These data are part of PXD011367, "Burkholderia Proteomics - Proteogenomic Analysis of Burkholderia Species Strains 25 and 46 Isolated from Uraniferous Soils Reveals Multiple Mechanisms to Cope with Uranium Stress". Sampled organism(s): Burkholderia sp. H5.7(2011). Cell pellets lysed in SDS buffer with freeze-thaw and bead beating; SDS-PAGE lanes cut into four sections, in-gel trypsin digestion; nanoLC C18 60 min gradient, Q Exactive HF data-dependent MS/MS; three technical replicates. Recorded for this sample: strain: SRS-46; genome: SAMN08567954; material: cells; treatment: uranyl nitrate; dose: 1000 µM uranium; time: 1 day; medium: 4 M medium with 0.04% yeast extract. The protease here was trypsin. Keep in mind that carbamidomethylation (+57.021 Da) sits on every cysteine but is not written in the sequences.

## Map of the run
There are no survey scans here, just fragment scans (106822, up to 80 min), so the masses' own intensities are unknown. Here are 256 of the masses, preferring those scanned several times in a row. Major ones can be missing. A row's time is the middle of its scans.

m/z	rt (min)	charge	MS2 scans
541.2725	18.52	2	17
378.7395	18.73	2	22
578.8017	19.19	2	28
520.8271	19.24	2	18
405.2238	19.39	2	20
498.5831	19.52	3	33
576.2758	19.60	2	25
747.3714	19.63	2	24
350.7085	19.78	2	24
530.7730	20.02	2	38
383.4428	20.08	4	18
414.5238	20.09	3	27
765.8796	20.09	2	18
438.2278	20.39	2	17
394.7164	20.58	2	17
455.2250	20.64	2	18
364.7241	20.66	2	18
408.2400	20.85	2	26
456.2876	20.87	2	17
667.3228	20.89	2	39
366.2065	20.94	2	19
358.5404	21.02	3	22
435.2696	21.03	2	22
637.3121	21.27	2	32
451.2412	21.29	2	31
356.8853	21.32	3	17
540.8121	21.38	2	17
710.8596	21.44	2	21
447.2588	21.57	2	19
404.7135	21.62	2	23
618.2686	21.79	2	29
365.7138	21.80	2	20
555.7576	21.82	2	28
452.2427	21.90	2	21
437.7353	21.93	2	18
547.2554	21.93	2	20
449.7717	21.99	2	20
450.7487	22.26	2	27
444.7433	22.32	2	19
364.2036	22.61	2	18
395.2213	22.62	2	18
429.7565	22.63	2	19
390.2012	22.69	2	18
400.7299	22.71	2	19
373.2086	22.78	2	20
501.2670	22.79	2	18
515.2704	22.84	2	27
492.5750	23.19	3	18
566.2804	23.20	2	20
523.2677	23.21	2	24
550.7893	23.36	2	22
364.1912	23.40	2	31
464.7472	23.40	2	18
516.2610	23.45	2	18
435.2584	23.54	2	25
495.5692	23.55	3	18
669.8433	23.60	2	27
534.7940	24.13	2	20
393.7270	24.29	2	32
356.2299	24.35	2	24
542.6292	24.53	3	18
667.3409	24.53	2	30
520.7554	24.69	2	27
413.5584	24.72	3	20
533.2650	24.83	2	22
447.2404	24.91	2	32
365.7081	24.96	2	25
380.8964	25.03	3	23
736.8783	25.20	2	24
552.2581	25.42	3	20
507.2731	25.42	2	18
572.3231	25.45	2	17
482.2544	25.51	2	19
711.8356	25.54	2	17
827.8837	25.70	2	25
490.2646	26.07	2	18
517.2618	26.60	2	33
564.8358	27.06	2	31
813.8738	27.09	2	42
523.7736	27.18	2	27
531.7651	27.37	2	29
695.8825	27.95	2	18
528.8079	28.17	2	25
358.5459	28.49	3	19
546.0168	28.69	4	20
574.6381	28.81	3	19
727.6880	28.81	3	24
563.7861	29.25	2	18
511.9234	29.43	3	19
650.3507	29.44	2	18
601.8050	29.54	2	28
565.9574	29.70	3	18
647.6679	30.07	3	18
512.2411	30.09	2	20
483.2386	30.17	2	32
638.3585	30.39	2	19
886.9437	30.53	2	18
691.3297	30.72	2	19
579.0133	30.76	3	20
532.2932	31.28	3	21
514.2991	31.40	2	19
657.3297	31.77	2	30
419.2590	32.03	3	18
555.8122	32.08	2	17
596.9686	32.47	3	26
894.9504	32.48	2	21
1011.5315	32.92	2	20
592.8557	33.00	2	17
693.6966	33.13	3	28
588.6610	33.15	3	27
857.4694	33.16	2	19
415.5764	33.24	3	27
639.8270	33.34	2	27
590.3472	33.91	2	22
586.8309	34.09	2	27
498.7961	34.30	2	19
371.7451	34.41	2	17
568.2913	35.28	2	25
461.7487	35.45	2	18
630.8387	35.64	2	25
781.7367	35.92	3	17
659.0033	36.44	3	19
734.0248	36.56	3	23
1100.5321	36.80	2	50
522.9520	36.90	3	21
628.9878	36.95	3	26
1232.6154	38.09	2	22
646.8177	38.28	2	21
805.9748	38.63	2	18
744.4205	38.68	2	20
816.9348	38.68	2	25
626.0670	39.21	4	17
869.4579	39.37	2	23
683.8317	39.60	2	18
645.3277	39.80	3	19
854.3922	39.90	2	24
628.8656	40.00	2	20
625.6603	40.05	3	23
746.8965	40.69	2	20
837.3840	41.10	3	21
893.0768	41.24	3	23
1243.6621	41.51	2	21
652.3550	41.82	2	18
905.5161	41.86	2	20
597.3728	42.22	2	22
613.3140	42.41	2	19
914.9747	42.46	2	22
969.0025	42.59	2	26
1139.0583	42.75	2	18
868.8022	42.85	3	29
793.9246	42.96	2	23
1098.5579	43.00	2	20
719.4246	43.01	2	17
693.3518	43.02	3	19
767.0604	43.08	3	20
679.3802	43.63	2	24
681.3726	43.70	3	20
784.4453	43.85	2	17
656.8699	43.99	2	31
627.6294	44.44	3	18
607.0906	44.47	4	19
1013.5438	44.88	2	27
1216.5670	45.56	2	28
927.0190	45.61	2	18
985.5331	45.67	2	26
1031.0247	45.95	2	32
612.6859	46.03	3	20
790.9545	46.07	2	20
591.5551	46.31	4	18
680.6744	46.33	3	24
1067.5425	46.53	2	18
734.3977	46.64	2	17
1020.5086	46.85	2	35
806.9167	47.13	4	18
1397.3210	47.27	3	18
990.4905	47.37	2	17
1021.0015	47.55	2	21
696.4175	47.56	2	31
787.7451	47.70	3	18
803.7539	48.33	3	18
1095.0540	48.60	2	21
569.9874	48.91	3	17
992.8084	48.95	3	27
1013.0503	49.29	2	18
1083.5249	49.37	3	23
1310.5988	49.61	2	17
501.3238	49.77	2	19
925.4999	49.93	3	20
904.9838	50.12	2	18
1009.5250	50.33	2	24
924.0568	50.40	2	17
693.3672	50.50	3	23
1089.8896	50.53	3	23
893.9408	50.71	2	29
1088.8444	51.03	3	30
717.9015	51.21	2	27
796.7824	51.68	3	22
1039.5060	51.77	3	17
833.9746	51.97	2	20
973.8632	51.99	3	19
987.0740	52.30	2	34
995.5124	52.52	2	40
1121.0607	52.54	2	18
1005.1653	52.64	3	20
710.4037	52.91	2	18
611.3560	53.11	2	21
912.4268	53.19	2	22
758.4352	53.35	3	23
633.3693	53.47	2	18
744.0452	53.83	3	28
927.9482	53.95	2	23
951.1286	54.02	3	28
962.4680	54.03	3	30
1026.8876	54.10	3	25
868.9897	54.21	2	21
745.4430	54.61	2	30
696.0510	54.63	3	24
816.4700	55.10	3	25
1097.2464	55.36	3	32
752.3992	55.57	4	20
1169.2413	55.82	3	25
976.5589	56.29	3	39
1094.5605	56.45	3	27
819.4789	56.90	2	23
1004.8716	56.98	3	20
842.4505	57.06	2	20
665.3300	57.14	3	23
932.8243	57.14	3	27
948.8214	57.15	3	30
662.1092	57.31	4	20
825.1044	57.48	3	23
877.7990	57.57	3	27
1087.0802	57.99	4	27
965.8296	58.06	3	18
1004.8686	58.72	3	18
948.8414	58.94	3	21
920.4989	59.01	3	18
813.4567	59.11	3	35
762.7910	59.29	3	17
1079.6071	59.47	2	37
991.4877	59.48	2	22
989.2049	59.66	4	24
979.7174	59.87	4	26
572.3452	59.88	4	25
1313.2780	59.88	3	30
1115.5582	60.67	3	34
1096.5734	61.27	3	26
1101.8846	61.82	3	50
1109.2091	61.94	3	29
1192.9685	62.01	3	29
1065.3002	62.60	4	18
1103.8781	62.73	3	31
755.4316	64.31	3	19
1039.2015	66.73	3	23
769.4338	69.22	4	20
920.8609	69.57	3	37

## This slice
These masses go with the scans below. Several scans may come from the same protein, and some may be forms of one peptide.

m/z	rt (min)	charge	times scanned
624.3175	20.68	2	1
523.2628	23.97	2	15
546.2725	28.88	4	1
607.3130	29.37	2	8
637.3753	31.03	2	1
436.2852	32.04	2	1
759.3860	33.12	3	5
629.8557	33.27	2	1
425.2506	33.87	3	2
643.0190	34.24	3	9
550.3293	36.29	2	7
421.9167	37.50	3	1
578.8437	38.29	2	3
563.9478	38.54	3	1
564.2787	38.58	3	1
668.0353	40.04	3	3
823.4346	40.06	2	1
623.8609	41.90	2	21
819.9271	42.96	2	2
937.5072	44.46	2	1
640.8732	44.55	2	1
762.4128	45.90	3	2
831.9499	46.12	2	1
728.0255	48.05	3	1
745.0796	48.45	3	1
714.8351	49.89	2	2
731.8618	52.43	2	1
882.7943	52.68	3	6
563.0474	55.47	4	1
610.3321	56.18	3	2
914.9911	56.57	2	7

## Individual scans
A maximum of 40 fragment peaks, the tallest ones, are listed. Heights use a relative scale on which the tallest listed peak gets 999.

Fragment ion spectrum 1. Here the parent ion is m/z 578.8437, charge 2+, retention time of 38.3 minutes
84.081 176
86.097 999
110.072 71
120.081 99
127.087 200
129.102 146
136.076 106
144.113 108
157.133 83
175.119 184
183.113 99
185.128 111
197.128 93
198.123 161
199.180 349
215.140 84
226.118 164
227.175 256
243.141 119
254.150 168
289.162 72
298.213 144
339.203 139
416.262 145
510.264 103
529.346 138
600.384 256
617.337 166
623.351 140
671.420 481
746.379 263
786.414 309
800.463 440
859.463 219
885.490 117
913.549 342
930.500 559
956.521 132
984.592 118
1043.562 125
Assignment: LLALENTIGGR - 0.90
Source protein: Threonine aldolase (WT26_34045, A0A1B4Q3I3, Burkholderia cepacia)
Interpreted peaks: 86.097: Imm-L/I, 157.133: int LA-CO, 175.119: y1+, 185.128: int LA, 197.128: int TI-H2O, 199.180: a2+, 215.140: int TI, 227.175: b2+, 289.162: y3+, 298.213: b3+, 617.337: y6+, 746.379: y7+, 859.463: y8+, 930.500: y9+

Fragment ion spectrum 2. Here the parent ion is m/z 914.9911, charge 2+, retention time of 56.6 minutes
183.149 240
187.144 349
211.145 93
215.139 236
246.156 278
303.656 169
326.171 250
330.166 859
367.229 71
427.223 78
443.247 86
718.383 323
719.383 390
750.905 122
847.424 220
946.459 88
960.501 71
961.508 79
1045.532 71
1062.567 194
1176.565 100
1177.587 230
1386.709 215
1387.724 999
Assignment: TLDLPLDTLEPFLDAR - 0.90
Source protein: Ribosomal protein uL3 glutamine methyltransferase (prmB, A0AA40UYY4, Burkholderia ubonensis)
Interpreted peaks: 183.149: int LP-CO, 187.144: a2+, 211.145: int LP, 215.139: b2+, 246.156: y2+, 326.171: int DLP, 330.166: b3+, 443.247: b4+, 718.383: y6+, 847.424: y7+, 960.501: y8+, 961.508: y8+ isotope, 1176.565: y10+, 1386.709: y12+

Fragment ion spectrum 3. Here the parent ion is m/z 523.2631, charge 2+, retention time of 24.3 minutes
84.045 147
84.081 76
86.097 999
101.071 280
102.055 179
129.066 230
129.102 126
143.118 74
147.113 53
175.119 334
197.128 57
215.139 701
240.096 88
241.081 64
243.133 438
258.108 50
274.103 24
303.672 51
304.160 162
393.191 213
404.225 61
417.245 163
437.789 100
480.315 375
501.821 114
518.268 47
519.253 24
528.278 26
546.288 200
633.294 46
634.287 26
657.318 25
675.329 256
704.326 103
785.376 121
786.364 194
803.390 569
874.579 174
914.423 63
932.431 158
Assignment: unassigned
A peptide near this m/z would explain some peaks: LEQEEIER (2+), giving 175.119: y1+, 243.133: b2+, 304.160: y2+, 417.245: y3+, 546.288: y4+, 675.329: y5+, 803.390: y6+, 932.431: y7+

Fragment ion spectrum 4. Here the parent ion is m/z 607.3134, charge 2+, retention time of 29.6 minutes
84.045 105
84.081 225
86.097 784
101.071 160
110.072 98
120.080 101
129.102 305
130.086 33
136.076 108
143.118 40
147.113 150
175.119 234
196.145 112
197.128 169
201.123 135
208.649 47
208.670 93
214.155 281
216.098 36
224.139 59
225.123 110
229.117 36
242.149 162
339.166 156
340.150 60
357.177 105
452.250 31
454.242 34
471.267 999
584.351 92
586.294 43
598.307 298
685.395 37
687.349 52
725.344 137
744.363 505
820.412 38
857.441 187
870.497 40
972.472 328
Assignment: QLDLGTDPQAR - 0.99
Source protein: PGDYG protein (WK57_08560, A0AA40RC54, Burkholderia ubonensis)
Interpreted peaks: 84.045: Imm-Q-NH3, 86.097: Imm-L/I, 101.071: a1+, 175.119: y1+, 201.123: int LD-CO, 214.155: a2+, 224.139: b2-H2O+, 225.123: b2-NH3+, 229.117: int LD, 242.149: b2+, 339.166: b3-H2O+, 340.150: b3-NH3+, 357.177: b3+, 452.250: b4-H2O+, 454.242: y4-NH3+, 471.267: y4+, 586.294: y5+, 598.307: p-H2O++, 687.349: y6+, 725.344: b7-H2O+, 744.363: y7+, 857.441: y8+, 972.472: y9+

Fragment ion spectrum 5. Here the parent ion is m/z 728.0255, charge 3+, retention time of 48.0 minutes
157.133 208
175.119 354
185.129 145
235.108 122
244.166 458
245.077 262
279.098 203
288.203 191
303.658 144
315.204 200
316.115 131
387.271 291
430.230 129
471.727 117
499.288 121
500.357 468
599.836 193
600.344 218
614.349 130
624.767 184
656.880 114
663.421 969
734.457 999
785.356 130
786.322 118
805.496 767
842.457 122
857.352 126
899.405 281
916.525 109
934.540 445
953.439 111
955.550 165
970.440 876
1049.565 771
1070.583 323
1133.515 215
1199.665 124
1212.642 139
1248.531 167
Assignment: LAFGHGSDNAYDEAAYLVLR - 0.99
Source protein: Ribosomal protein uL3 glutamine methyltransferase (prmB, A0AA40UYY4, Burkholderia ubonensis)
Interpreted peaks: 157.133: a2+, 175.119: y1+, 185.129: b2+, 235.108: int AY, 245.077: int DE, 279.098: int YD, 288.203: y2+, 316.115: int DEA, 387.271: y3+, 500.357: y4+, 624.767: b12++, 663.421: y5+, 734.457: y6+, 785.356: b8+, 805.496: y7+, 899.405: b9+, 916.525: y8-H2O+, 934.540: y8+, 970.440: b10+, 1049.565: y9+, 1248.531: b12+

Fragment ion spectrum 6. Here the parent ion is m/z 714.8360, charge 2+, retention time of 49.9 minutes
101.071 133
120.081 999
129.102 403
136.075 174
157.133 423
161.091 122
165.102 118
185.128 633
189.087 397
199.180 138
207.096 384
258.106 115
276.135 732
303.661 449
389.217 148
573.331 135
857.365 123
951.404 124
Assignment: unknown

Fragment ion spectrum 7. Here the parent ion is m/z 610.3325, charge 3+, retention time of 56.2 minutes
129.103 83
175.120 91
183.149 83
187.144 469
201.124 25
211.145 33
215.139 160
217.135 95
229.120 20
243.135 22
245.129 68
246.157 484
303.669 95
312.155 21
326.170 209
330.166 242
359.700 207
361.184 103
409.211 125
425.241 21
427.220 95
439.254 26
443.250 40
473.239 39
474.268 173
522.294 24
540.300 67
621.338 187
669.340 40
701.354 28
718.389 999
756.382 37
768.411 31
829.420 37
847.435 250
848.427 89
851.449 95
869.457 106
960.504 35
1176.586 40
The same neutral mass as scan 2, at another charge and at about the same time. The peaks in common include scan 2's b2+, b3+, b4+, y2+, y6+, y7+, y8+ and y10+.
Assignment: TLDLPLDTLEPFLDAR - 0.99
Source protein: Ribosomal protein uL3 glutamine methyltransferase (prmB, A0AA40UYY4, Burkholderia ubonensis)
Interpreted peaks: 175.120: y1+, 183.149: int LP-CO, 187.144: a2+, 211.145: int LP, 215.139: b2+, 217.135: int PF-CO, 229.120: y4-NH3++, 243.135: int LE, 245.129: int PF, 246.157: y2+, 312.155: b3-H2O+, 326.170: int DLP, 330.166: b3+, 359.700: y6++, 361.184: y3+, 425.241: b4-H2O+, 427.220: int PLDT, 439.254: int LDLP, 443.250: b4+, 473.239: int PFLD, 474.268: y4+, 522.294: b5-H2O+, 540.300: b5+, 621.338: y5+, 701.354: y6-NH3+, 718.389: y6+, 768.411: b7+, 829.420: y7-H2O+, 847.435: y7+, 851.449: b8-H2O+, 869.457: b8+, 960.504: y8+, 1176.586: y10+

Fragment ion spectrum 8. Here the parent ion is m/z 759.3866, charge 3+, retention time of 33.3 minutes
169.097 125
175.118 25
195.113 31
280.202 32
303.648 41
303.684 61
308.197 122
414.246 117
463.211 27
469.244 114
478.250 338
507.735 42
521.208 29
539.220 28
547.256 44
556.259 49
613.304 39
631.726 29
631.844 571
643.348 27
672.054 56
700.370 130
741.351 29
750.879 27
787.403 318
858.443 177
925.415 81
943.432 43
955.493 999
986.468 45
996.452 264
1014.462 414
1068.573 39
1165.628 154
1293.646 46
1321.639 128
Assignment: unassigned

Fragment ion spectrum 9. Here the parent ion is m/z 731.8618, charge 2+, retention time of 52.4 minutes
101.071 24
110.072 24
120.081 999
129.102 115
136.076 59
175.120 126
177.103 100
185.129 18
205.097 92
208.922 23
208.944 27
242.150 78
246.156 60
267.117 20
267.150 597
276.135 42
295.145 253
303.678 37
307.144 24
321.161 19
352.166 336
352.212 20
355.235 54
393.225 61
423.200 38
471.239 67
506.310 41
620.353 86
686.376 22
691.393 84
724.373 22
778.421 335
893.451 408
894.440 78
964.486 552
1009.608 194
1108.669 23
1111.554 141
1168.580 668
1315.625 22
Assignment: FFGFADSANLFAR - 0.99
Source protein: Uncharacterized protein (WI38_20550, A0A124L9R1, Burkholderia ubonensis)
Interpreted peaks: 120.081: Imm-F, 175.120: y1+, 177.103: int FG-CO, 205.097: int FG, 246.156: y2+, 267.150: a2+, 276.135: int GFA, 295.145: b2+, 352.166: b3+, 393.225: y3+, 423.200: int FGFA, 506.310: y4+, 620.353: y5+, 691.393: y6+, 778.421: y7+, 893.451: y8+, 964.486: y9+, 1111.554: y10+, 1168.580: y11+

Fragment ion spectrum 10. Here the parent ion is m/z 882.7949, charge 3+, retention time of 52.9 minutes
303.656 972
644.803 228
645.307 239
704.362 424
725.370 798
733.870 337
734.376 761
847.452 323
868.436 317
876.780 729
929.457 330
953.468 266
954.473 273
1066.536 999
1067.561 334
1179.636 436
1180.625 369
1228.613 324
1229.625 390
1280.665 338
Assignment: unidentified

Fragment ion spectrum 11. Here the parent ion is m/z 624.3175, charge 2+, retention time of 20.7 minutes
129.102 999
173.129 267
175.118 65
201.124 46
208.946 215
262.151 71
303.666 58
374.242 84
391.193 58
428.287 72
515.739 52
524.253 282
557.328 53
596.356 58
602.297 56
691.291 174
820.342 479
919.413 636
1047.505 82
Assignment: SLKVENADESR - 0.99
Source protein: Anthranilate phosphoribosyltransferase (trpD, A0AA40RA77, Burkholderia ubonensis)
Interpreted peaks: 173.129: a2+, 175.118: y1+, 201.124: b2+, 262.151: y2+, 391.193: y3+, 428.287: b4+, 515.739: y9-NH3++, 524.253: y9++, 557.328: b5+, 691.291: y6+, 820.342: y7+, 919.413: y8+, 1047.505: y9+

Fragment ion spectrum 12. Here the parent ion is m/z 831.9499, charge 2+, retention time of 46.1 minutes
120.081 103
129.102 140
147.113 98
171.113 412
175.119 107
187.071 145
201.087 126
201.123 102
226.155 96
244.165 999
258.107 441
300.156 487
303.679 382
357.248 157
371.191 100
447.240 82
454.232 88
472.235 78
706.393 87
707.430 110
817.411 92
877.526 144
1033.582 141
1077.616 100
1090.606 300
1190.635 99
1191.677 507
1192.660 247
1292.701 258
Assignment: unknown

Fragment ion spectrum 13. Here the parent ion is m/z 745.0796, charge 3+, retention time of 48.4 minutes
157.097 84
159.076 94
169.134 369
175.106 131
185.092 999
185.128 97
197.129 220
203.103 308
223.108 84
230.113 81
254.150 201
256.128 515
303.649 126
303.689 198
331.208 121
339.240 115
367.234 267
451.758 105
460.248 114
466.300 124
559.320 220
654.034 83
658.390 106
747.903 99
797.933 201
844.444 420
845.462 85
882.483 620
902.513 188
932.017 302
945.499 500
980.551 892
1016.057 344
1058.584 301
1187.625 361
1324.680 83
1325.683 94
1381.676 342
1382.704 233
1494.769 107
Assignment: TTAPVGLVLGHEITGEVVEVGR - 0.99
Source protein: Aldehyde dismutase (VL15_04250, A0A0J5X4L9, Burkholderia cepacia)
Interpreted peaks: 157.097: int VG, 159.076: int TG, 169.134: int PV-CO, 175.106: a2+, 185.092: b2-H2O+, 197.129: int PV, 203.103: b2+, 254.150: int PVG, 256.128: b3-H2O+, 331.208: y3+, 367.234: int PVGL, 460.248: y4+, 466.300: int PVGLV, 559.320: y5+, 654.034: y19+++, 658.390: y6+, 747.903: y14++, 844.444: y8+, 845.462: y16-NH3++, 882.483: y17++, 932.017: y18++, 945.499: y9+, 980.551: y19++, 1016.057: y20++, 1058.584: y10+, 1187.625: y11+, 1324.680: y12+, 1325.683: y12+ isotope, 1494.769: y14+

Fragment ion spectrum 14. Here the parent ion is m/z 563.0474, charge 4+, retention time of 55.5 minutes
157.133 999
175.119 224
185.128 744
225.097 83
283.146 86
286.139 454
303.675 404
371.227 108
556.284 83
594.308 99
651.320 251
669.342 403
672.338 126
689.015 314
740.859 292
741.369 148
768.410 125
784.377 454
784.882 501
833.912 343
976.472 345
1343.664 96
Assignment: IALGDIVSHGFEELVNHKDR - 0.90
Source protein: 2,3-butanediol dehydrogenase (E3D37_35225, A0AAQ2BU49, Burkholderia cepacia)
Interpreted peaks: 157.133: a2+, 175.119: y1+, 185.128: b2+, 225.097: int SH, 286.139: int LGD, 556.284: y14+++, 651.320: y17+++, 669.342: y5+, 672.338: y11++, 689.015: y18+++, 740.859: y12++, 768.410: y6+, 784.377: y13++, 784.882: y13++ isotope, 833.912: y14++, 976.472: y17++, 1343.664: y11+

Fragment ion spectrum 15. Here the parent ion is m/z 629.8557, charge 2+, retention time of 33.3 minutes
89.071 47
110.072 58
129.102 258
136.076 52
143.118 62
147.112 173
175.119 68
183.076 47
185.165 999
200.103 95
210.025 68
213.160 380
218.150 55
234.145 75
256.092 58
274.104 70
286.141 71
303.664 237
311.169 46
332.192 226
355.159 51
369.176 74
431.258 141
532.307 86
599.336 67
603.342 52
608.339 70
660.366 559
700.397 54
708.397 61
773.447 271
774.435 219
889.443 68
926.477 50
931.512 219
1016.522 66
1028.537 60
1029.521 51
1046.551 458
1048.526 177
Assignment: VLDGTLGATVNAK - 0.99
Source protein: DUF748 domain-containing protein (JAO13_01075, A0A8I1AED2, Burkholderia cepacia)
Interpreted peaks: 129.102: y1-H2O+, 147.112: y1+, 185.165: a2+, 213.160: b2+, 218.150: y2+, 256.092: int DGT-H2O, 274.104: int DGT, 286.141: int LDG, 332.192: y3+, 431.258: y4+, 532.307: y5+, 599.336: b6+, 603.342: y6+, 660.366: y7+, 773.447: y8+, 931.512: y10+, 1028.537: y11-H2O+, 1029.521: y11-NH3+, 1046.551: y11+

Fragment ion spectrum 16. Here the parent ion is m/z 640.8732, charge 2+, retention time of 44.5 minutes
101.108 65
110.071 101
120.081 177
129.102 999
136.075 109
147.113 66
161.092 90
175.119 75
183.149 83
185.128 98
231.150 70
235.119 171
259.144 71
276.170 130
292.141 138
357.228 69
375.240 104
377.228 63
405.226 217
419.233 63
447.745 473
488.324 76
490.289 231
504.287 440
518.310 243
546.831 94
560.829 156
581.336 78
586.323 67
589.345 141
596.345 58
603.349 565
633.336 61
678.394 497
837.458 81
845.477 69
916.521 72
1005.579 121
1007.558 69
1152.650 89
Assignment: KFVIDPHGLLAA - 0.99
Source protein: Aldehyde dismutase (VL15_04250, A0A0J5X4L9, Burkholderia cepacia)
Interpreted peaks: 101.108: a1+, 110.071: Imm-H, 120.081: Imm-F, 161.092: y2+, 185.128: int LA, 235.119: int PH, 259.144: b2-NH3+, 276.170: b2+, 292.141: int PHG, 357.228: b3-H2O+, 375.240: b3+, 405.226: int PHGL, 419.233: b7++, 447.745: b8++, 488.324: b4+, 504.287: b9++, 518.310: int PHGLL, 560.829: b10++, 581.336: y6+, 586.323: b5-NH3+, 589.345: int PHGLLA, 596.345: b11++, 603.349: b5+, 678.394: y7+, 837.458: b7+, 1005.579: y10+, 1007.558: b9+, 1152.650: y11+

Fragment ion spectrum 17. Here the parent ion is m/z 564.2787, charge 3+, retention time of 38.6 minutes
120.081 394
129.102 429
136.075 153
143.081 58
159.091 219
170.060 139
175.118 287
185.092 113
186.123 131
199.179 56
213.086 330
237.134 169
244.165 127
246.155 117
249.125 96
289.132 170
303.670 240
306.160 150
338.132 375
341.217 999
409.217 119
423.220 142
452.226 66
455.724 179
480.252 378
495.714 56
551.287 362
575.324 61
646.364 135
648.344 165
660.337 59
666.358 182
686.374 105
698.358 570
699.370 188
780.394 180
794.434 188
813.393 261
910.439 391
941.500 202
Assignment: VHGTGLTNPDFAAYAR with an M+1 precursor - 0.45; alternatively VHGTGLTN[Deamidated]PDFAAYAR - 0.40
Source protein: Thiamine pyrophosphate-binding protein (WL73_06900, A0A107GBP0, Burkholderia ubonensis)
Interpreted peaks, taking the likeliest candidate: 120.081: Imm-F, 136.075: Imm-Y, 143.081: int AA, 175.118: y1+, 185.092: int PD-CO, 213.086: int PD, 237.134: b2+, 246.155: y2+, 409.217: y3+, 452.226: b5+, 455.724: y8++, 480.252: y4+, 551.287: y5+, 648.344: b7-H2O+, 666.358: b7+, 698.358: y6+, 780.394: b8+, 813.393: y7+, 910.439: y8+

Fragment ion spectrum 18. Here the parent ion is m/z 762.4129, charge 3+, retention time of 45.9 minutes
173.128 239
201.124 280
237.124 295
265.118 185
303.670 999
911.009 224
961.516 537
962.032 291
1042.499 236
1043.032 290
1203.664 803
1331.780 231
Assignment: VTYTDNFIKPNYTANLVAIK - 0.90
Source protein: DUF748 domain-containing protein (JAO13_01075, A0A8I1AED2, Burkholderia cepacia)
Interpreted peaks: 173.128: a2+, 201.124: b2+, 237.124: int TY-CO, 265.118: int TY, 911.009: y16++, 961.516: y17++, 1203.664: y11+, 1331.780: y12+

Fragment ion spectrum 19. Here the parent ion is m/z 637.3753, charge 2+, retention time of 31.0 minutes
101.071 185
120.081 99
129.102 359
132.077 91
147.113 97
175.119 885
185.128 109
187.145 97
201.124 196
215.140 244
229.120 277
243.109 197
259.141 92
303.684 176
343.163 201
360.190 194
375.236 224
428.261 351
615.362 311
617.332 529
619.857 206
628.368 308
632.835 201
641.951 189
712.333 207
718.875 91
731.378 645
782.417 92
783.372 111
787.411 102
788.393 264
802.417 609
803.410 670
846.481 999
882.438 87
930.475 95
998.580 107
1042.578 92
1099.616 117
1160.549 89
Assignment: LTGRPGVAFVTR - 0.90
Source protein: Thiamine pyrophosphate-binding protein (WL73_06900, A0A107GBP0, Burkholderia ubonensis)
Interpreted peaks: 120.081: Imm-F, 175.119: y1+, 187.145: a2+, 215.140: b2+, 259.141: y2-NH3+, 375.236: y3+, 428.261: b4+, 628.368: p-H2O++, 846.481: y8+, 998.580: b10+, 1042.578: y10-NH3+, 1099.616: b11+

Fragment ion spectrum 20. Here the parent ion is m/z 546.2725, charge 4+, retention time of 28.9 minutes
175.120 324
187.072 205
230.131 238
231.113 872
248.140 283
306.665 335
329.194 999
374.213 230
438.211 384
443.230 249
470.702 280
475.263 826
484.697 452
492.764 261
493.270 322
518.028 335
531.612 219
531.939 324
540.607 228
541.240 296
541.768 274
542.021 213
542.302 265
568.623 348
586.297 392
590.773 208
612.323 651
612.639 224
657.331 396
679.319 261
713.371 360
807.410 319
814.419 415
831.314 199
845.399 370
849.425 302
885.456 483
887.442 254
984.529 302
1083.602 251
Assignment: QFADQDSGHLVVATTHTQAR - 0.99
Source protein: Bacterial regulatory helix-turn-helix, lysR family protein (DM43_3549, A0AA89CC39, Burkholderia cepacia)
Interpreted peaks: 175.120: y1+, 187.072: int AD, 248.140: a2+, 306.665: y5++, 374.213: y3+, 438.211: int HTQA, 443.230: y8++, 475.263: y4+, 484.697: b9-H2O++, 492.764: y9++, 493.270: y14+++, 531.612: y15+++, 541.240: b10-H2O++, 541.768: p-H2O++++, 542.021: p-NH3++++, 542.302: y10++, 590.773: b11-H2O++, 612.323: y5+, 612.639: y17+++, 713.371: y6+, 814.419: y7+, 845.399: b16-H2O++, 885.456: y8+, 984.529: y9+, 1083.602: y10+

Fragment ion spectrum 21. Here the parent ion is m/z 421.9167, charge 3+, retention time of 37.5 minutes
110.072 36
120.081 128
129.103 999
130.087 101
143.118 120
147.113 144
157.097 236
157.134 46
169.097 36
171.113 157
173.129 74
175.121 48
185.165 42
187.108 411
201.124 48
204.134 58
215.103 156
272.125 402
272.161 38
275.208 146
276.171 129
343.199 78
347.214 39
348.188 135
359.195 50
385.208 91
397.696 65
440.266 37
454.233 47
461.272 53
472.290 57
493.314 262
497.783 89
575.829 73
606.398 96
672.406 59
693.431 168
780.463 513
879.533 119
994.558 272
Assignment: IGVDVSSLAFKK - 0.99
Source protein: NYN domain-containing protein (WJ68_08935, A0ABD4E5F2, Burkholderia ubonensis)
Interpreted peaks: 120.081: Imm-F, 129.103: y1-H2O+, 130.087: y1-NH3+, 143.118: a2+, 147.113: y1+, 157.097: int GV, 169.097: int VS-H2O, 171.113: b2+, 173.129: int SL-CO, 187.108: int VS, 201.124: int SL, 215.103: int VD, 272.125: int GVD, 272.161: int SLA, 275.208: y2+, 276.171: int FK, 359.195: int SSLA, 385.208: b4+, 440.266: y8++, 493.314: y4+, 497.783: y9++, 575.829: y11++, 606.398: y5+, 693.431: y6+, 780.463: y7+, 879.533: y8+, 994.558: y9+

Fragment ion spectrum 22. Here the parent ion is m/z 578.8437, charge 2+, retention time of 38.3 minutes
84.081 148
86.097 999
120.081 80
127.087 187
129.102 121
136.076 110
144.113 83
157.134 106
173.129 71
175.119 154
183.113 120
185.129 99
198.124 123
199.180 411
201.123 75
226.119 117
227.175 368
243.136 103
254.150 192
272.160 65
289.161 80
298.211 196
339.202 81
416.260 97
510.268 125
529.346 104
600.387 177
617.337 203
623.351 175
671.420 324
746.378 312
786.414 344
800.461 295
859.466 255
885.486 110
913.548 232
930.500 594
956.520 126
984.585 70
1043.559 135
Same precursor as scan 1 and at about the same time. The peaks in common include scan 1's b2+, b3+, y1+, y3+, y6+, y7+, y8+ and y9+.
Assignment: LLALENTIGGR - 0.90
Source protein: Threonine aldolase (WT26_34045, A0A1B4Q3I3, Burkholderia cepacia)
Interpreted peaks: 86.097: Imm-L/I, 157.134: int LA-CO, 175.119: y1+, 185.129: int LA, 199.180: a2+, 227.175: b2+, 254.150: int TIG-H2O, 272.160: int TIG, 289.161: y3+, 298.211: b3+, 617.337: y6+, 746.378: y7+, 859.466: y8+, 930.500: y9+

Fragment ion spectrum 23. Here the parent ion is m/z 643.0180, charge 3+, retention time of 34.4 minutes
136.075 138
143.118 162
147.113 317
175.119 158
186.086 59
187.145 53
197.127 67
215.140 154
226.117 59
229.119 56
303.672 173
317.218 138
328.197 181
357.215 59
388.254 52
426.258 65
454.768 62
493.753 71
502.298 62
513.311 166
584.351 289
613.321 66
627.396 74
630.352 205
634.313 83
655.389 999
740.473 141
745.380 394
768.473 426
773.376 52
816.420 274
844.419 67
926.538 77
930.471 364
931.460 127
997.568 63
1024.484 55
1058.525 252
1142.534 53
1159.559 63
Assignment: ARKIGEASLAALGAWCPR - 0.30
Source protein: Peptidase C45 (WS90_30190, A0A103Z8F9, Burkholderia cepacia), if the peptide is right
Interpreted peaks: 175.119: y1+, 328.197: b6++, 454.768: b9-H2O++, 627.396: a6+, 655.389: b6+, 926.538: b9+, 930.471: y8+, 997.568: b10+

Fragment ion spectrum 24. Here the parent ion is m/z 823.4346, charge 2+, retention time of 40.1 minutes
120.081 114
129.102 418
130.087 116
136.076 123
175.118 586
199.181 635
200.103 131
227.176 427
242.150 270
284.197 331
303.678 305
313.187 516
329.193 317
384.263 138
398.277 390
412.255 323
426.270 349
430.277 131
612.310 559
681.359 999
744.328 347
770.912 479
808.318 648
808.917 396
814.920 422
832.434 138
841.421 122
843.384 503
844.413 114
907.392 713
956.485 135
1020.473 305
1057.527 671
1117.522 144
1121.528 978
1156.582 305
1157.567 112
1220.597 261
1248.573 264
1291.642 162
Assignment: LLGAAVTIVGDM[Oxidation]NAER - 0.99
Source protein: Aldehyde dismutase (VL15_04250, A0A0J5X4L9, Burkholderia cepacia)
Interpreted peaks: 175.118: y1+, 199.181: a2+, 200.103: int GAA, 227.176: b2+, 242.150: int LGA, 284.197: b3+, 313.187: int LGAA, 398.277: a5+, 426.270: b5+, 744.328: y7-CH4SO+, 808.318: y7+, 814.920: p-NH3++, 907.392: y8+, 956.485: y9-CH4SO+, 1020.473: y9+, 1057.527: y10-CH4SO+, 1121.528: y10+, 1220.597: y11+, 1291.642: y12+

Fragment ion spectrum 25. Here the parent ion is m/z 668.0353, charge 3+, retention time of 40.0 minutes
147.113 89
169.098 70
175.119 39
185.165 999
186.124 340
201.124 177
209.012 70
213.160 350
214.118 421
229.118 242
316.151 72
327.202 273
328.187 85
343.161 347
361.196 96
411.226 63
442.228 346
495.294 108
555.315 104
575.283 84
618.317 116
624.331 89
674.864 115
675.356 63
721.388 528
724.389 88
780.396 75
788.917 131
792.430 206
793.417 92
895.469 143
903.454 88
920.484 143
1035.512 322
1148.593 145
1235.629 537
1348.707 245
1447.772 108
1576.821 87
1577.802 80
Assignment: IVNVEVISLDQAPEGYKK - 0.99
Source protein: Aldehyde dismutase (VL15_04250, A0A0J5X4L9, Burkholderia cepacia)
Interpreted peaks: 147.113: y1+, 169.098: int AP, 185.165: a2+, 186.124: int VN-CO, 201.124: int IS, 213.160: b2+, 214.118: int VN, 229.118: int VE, 316.151: int SLD, 327.202: b3+, 328.187: int VEV, 343.161: int NVE, 361.196: y6++, 442.228: int VNVE, 495.294: y4+, 555.315: b5+, 575.283: int PEGYK, 618.317: y11++, 624.331: y5+, 674.864: y12++, 721.388: y6+, 724.389: y13++, 780.396: y14-NH3++, 788.917: y14++, 792.430: y7+, 895.469: y16++, 903.454: y8-NH3+, 920.484: y8+, 1035.512: y9+, 1148.593: y10+, 1235.629: y11+, 1348.707: y12+, 1447.772: y13+, 1576.821: y14+

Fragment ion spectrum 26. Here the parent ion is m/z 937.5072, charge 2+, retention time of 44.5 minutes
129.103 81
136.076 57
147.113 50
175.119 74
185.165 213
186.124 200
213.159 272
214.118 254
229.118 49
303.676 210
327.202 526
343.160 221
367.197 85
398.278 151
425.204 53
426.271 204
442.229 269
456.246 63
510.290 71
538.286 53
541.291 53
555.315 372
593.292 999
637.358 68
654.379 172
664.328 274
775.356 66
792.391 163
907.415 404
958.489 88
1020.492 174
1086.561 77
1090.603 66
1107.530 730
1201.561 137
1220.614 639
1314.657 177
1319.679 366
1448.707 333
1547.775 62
Compared with scan 25, the neutral mass is about 128.08 Da lighter. The peaks in common include that scan's b2+, b3+, b5+ and y1+. Moved by the same mass: that scan's y6+ to 593.292 (y5+ here), y8+ to 792.391 (y7+ here), y9+ to 907.415 (y8+ here), y10+ to 1020.492 (y9+ here), y11+ to 1107.530 (y10+ here).
Assignment: IVNVEVISLDQAPEGYK - 0.90
Source protein: Aldehyde dismutase (VL15_04250, A0A0J5X4L9, Burkholderia cepacia)
Interpreted peaks: 129.103: y1-H2O+, 136.076: Imm-Y, 147.113: y1+, 185.165: a2+, 186.124: int VN-CO, 213.159: b2+, 214.118: int VN, 229.118: int VE, 327.202: b3+, 343.160: int NVE, 367.197: y3+, 398.278: a4+, 426.271: b4+, 442.229: int VNVE, 538.286: b5-NH3+, 555.315: b5+, 593.292: y5+, 637.358: b6-NH3+, 654.379: b6+, 664.328: y6+, 775.356: y7-NH3+, 792.391: y7+, 907.415: y8+, 1020.492: y9+, 1107.530: y10+, 1220.614: y11+, 1319.679: y12+

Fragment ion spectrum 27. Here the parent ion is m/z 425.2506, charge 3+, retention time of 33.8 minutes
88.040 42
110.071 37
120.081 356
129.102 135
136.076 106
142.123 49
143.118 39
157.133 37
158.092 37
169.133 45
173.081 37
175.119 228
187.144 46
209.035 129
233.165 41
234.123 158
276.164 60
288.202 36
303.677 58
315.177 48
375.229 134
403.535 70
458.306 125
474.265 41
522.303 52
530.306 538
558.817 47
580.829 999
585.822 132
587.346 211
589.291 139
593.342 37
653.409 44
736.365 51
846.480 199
The same neutral mass as scan 19, in a different charge state, but 3 min later. The peaks in common include scan 19's y1+, y3+ and y8+.
Assignment: LTGRPGVAFVTR - 0.99
Source protein: Thiamine pyrophosphate-binding protein (WL73_06900, A0A107GBP0, Burkholderia ubonensis)
Interpreted peaks: 120.081: Imm-F, 158.092: y1-NH3+, 175.119: y1+, 187.144: a2+, 276.164: y2+, 315.177: int TGR, 375.229: y3+, 522.303: y4+, 530.306: y10++, 580.829: y11++, 593.342: y5+, 846.480: y8+

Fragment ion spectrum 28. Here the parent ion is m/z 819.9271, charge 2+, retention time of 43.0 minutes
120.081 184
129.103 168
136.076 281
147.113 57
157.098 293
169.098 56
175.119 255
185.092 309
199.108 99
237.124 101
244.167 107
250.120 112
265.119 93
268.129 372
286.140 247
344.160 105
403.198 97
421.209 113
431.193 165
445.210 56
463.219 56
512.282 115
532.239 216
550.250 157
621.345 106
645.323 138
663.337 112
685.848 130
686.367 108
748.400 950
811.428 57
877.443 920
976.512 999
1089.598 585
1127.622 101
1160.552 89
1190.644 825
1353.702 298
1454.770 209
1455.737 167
Assignment: SPTYTLVEPYALER - 0.99
Source protein: tRNA threonylcarbamoyladenosine biosynthesis protein TsaE (CO711_05130, A0ABN5CQF7, Burkholderia cepacia)
Interpreted peaks: 136.076: Imm-Y, 157.098: a2+, 175.119: y1+, 185.092: b2+, 199.108: int PT, 237.124: int TY-CO, 265.119: int TY, 268.129: b3-H2O+, 286.140: b3+, 431.193: b4-H2O+, 463.219: int PTYT, 532.239: b5-H2O+, 550.250: b5+, 645.323: b6-H2O+, 663.337: b6+, 748.400: y6+, 877.443: y7+, 976.512: y8+, 1089.598: y9+, 1190.644: y10+, 1353.702: y11+

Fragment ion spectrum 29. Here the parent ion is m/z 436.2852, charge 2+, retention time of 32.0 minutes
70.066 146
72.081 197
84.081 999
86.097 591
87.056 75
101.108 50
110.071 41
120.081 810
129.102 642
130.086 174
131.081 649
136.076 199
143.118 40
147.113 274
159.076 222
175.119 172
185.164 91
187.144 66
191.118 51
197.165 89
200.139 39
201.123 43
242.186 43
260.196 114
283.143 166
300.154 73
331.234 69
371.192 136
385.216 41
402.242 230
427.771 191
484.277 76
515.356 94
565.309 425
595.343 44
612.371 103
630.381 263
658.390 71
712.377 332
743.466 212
Assignment: TLAALAALK - 0.85
Source protein: FAD-binding molybdopterin dehydrogenase (WM16_10720, A0A108CNE1, Burkholderia ubonensis)
Interpreted peaks: 84.081: Imm-K-NH3, 86.097: Imm-L/I, 101.108: Imm-K, 129.102: y1-H2O+, 130.086: y1-NH3+, 147.113: y1+, 187.144: a2+, 242.186: y2-H2O+, 260.196: y2+, 331.234: y3+, 427.771: p-NH3++, 515.356: y5+, 612.371: b7+

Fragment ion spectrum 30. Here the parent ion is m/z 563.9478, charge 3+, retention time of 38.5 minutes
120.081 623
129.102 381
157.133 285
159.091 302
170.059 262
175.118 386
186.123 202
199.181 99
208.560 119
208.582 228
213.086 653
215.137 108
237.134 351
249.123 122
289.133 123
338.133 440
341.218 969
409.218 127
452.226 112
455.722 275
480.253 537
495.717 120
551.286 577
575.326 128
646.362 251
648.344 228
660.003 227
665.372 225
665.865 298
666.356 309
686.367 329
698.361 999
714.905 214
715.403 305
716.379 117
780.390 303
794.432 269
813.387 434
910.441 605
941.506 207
Assignment: VHGTGLTNPDFAAYAR - 0.99
Source protein: Thiamine pyrophosphate-binding protein (WL73_06900, A0A107GBP0, Burkholderia ubonensis)
Interpreted peaks: 120.081: Imm-F, 175.118: y1+, 213.086: int PD, 215.137: int LT, 237.134: b2+, 409.218: y3+, 452.226: b5+, 455.722: y8++, 480.253: y4+, 551.286: y5+, 648.344: b7-H2O+, 666.356: b7+, 698.361: y6+, 780.390: b8+, 813.387: y7+, 910.441: y8+

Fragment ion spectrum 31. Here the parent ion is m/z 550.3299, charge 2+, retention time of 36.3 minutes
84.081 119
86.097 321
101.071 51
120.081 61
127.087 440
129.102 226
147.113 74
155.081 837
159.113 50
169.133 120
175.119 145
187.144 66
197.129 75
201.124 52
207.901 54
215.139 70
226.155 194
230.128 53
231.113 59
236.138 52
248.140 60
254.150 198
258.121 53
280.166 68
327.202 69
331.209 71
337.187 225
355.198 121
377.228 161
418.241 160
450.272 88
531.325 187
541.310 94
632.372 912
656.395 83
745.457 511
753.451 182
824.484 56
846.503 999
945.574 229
Assignment: no peptide assigned

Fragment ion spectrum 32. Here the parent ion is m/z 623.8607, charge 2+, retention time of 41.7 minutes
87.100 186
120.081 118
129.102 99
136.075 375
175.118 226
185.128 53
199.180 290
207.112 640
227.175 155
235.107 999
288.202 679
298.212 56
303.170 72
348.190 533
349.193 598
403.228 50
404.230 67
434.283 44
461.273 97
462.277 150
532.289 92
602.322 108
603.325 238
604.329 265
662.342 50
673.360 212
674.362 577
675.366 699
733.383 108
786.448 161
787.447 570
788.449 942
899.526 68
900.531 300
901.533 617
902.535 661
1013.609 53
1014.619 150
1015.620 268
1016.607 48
Assignment: no confident match

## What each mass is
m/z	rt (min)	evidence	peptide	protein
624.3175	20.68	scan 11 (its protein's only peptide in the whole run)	SLKVENADESR	trpD (rests on one peptide)
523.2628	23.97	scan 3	not assigned	-
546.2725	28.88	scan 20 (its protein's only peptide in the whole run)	QFADQDSGHLVVATTHTQAR	Bacterial regulatory helix-turn-helix, lysR family protein (A0AA89CC39) (rests on one peptide)
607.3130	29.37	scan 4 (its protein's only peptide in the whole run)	QLDLGTDPQAR	PGDYG protein (A0AA40RC54) (rests on one peptide)
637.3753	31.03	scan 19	LTGRPGVAFVTR	Thiamine pyrophosphate-binding protein (A0A107GBP0)
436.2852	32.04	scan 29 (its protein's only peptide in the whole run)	TLAALAALK	FAD-binding molybdopterin dehydrogenase (A0A108CNE1) (rests on one peptide)
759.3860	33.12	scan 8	not assigned	-
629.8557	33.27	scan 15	VLDGTLGATVNAK	DUF748 domain-containing protein (A0A8I1AED2)
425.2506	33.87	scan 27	LTGRPGVAFVTR	Thiamine pyrophosphate-binding protein (A0A107GBP0)
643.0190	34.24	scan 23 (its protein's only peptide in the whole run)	ARKIGEASLAALGAWCPR (only a guess)	Peptidase C45 (A0A103Z8F9), if the peptide is right (rests on one peptide)
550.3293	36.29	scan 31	not assigned	-
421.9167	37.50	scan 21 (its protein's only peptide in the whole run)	IGVDVSSLAFKK	NYN domain-containing protein (A0ABD4E5F2) (rests on one peptide)
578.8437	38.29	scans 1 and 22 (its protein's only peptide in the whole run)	LLALENTIGGR	Threonine aldolase (A0A1B4Q3I3) (rests on one peptide)
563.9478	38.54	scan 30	VHGTGLTNPDFAAYAR	Thiamine pyrophosphate-binding protein (A0A107GBP0)
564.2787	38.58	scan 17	VHGTGLTNPDFAAYAR with an M+1 precursor (uncertain)	Thiamine pyrophosphate-binding protein (A0A107GBP0)
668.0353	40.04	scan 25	IVNVEVISLDQAPEGYKK	Aldehyde dismutase (A0A0J5X4L9)
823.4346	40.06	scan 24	LLGAAVTIVGDM[Oxidation]NAER	Aldehyde dismutase (A0A0J5X4L9)
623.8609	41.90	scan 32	not assigned	-
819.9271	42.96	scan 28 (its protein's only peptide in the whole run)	SPTYTLVEPYALER	tRNA threonylcarbamoyladenosine biosynthesis protein TsaE (A0ABN5CQF7) (rests on one peptide)
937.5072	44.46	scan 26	IVNVEVISLDQAPEGYK	Aldehyde dismutase (A0A0J5X4L9)
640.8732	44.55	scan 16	KFVIDPHGLLAA	Aldehyde dismutase (A0A0J5X4L9)
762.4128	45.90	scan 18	VTYTDNFIKPNYTANLVAIK	DUF748 domain-containing protein (A0A8I1AED2)
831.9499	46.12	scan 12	not assigned	-
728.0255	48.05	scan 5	LAFGHGSDNAYDEAAYLVLR	prmB
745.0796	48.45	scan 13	TTAPVGLVLGHEITGEVVEVGR	Aldehyde dismutase (A0A0J5X4L9)
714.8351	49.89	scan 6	not assigned	-
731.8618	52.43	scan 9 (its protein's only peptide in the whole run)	FFGFADSANLFAR	Uncharacterized protein (A0A124L9R1) (rests on one peptide)
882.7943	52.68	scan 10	not assigned	-
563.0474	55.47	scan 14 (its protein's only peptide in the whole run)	IALGDIVSHGFEELVNHKDR	2,3-butanediol dehydrogenase (A0AAQ2BU49) (rests on one peptide)
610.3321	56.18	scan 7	TLDLPLDTLEPFLDAR	prmB
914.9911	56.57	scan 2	TLDLPLDTLEPFLDAR	prmB

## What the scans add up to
- Scans 2, 5 and 7: 2 peptides of Ribosomal protein uL3 glutamine methyltransferase (prmB, A0AA40UYY4, Burkholderia ubonensis). These scans cover residues 24-59 of its 303 residues.
- Scans 13, 16, 24, 25 and 26: 5 peptides of Aldehyde dismutase (VL15_04250, A0A0J5X4L9, Burkholderia cepacia). These scans cover residues 58-79, 208-223, 362-379 and 387-398 of its 398 residues.
- Scans 15 and 18: 2 peptides of DUF748 domain-containing protein (JAO13_01075, A0A8I1AED2, Burkholderia cepacia). These scans cover residues 498-510 and 886-905 of its 1266 residues.
- Scans 17, 19, 27 and 30: 2 peptides of Thiamine pyrophosphate-binding protein (WL73_06900, A0A107GBP0, Burkholderia ubonensis). These scans cover residues 73-84 and 493-508 of its 567 residues.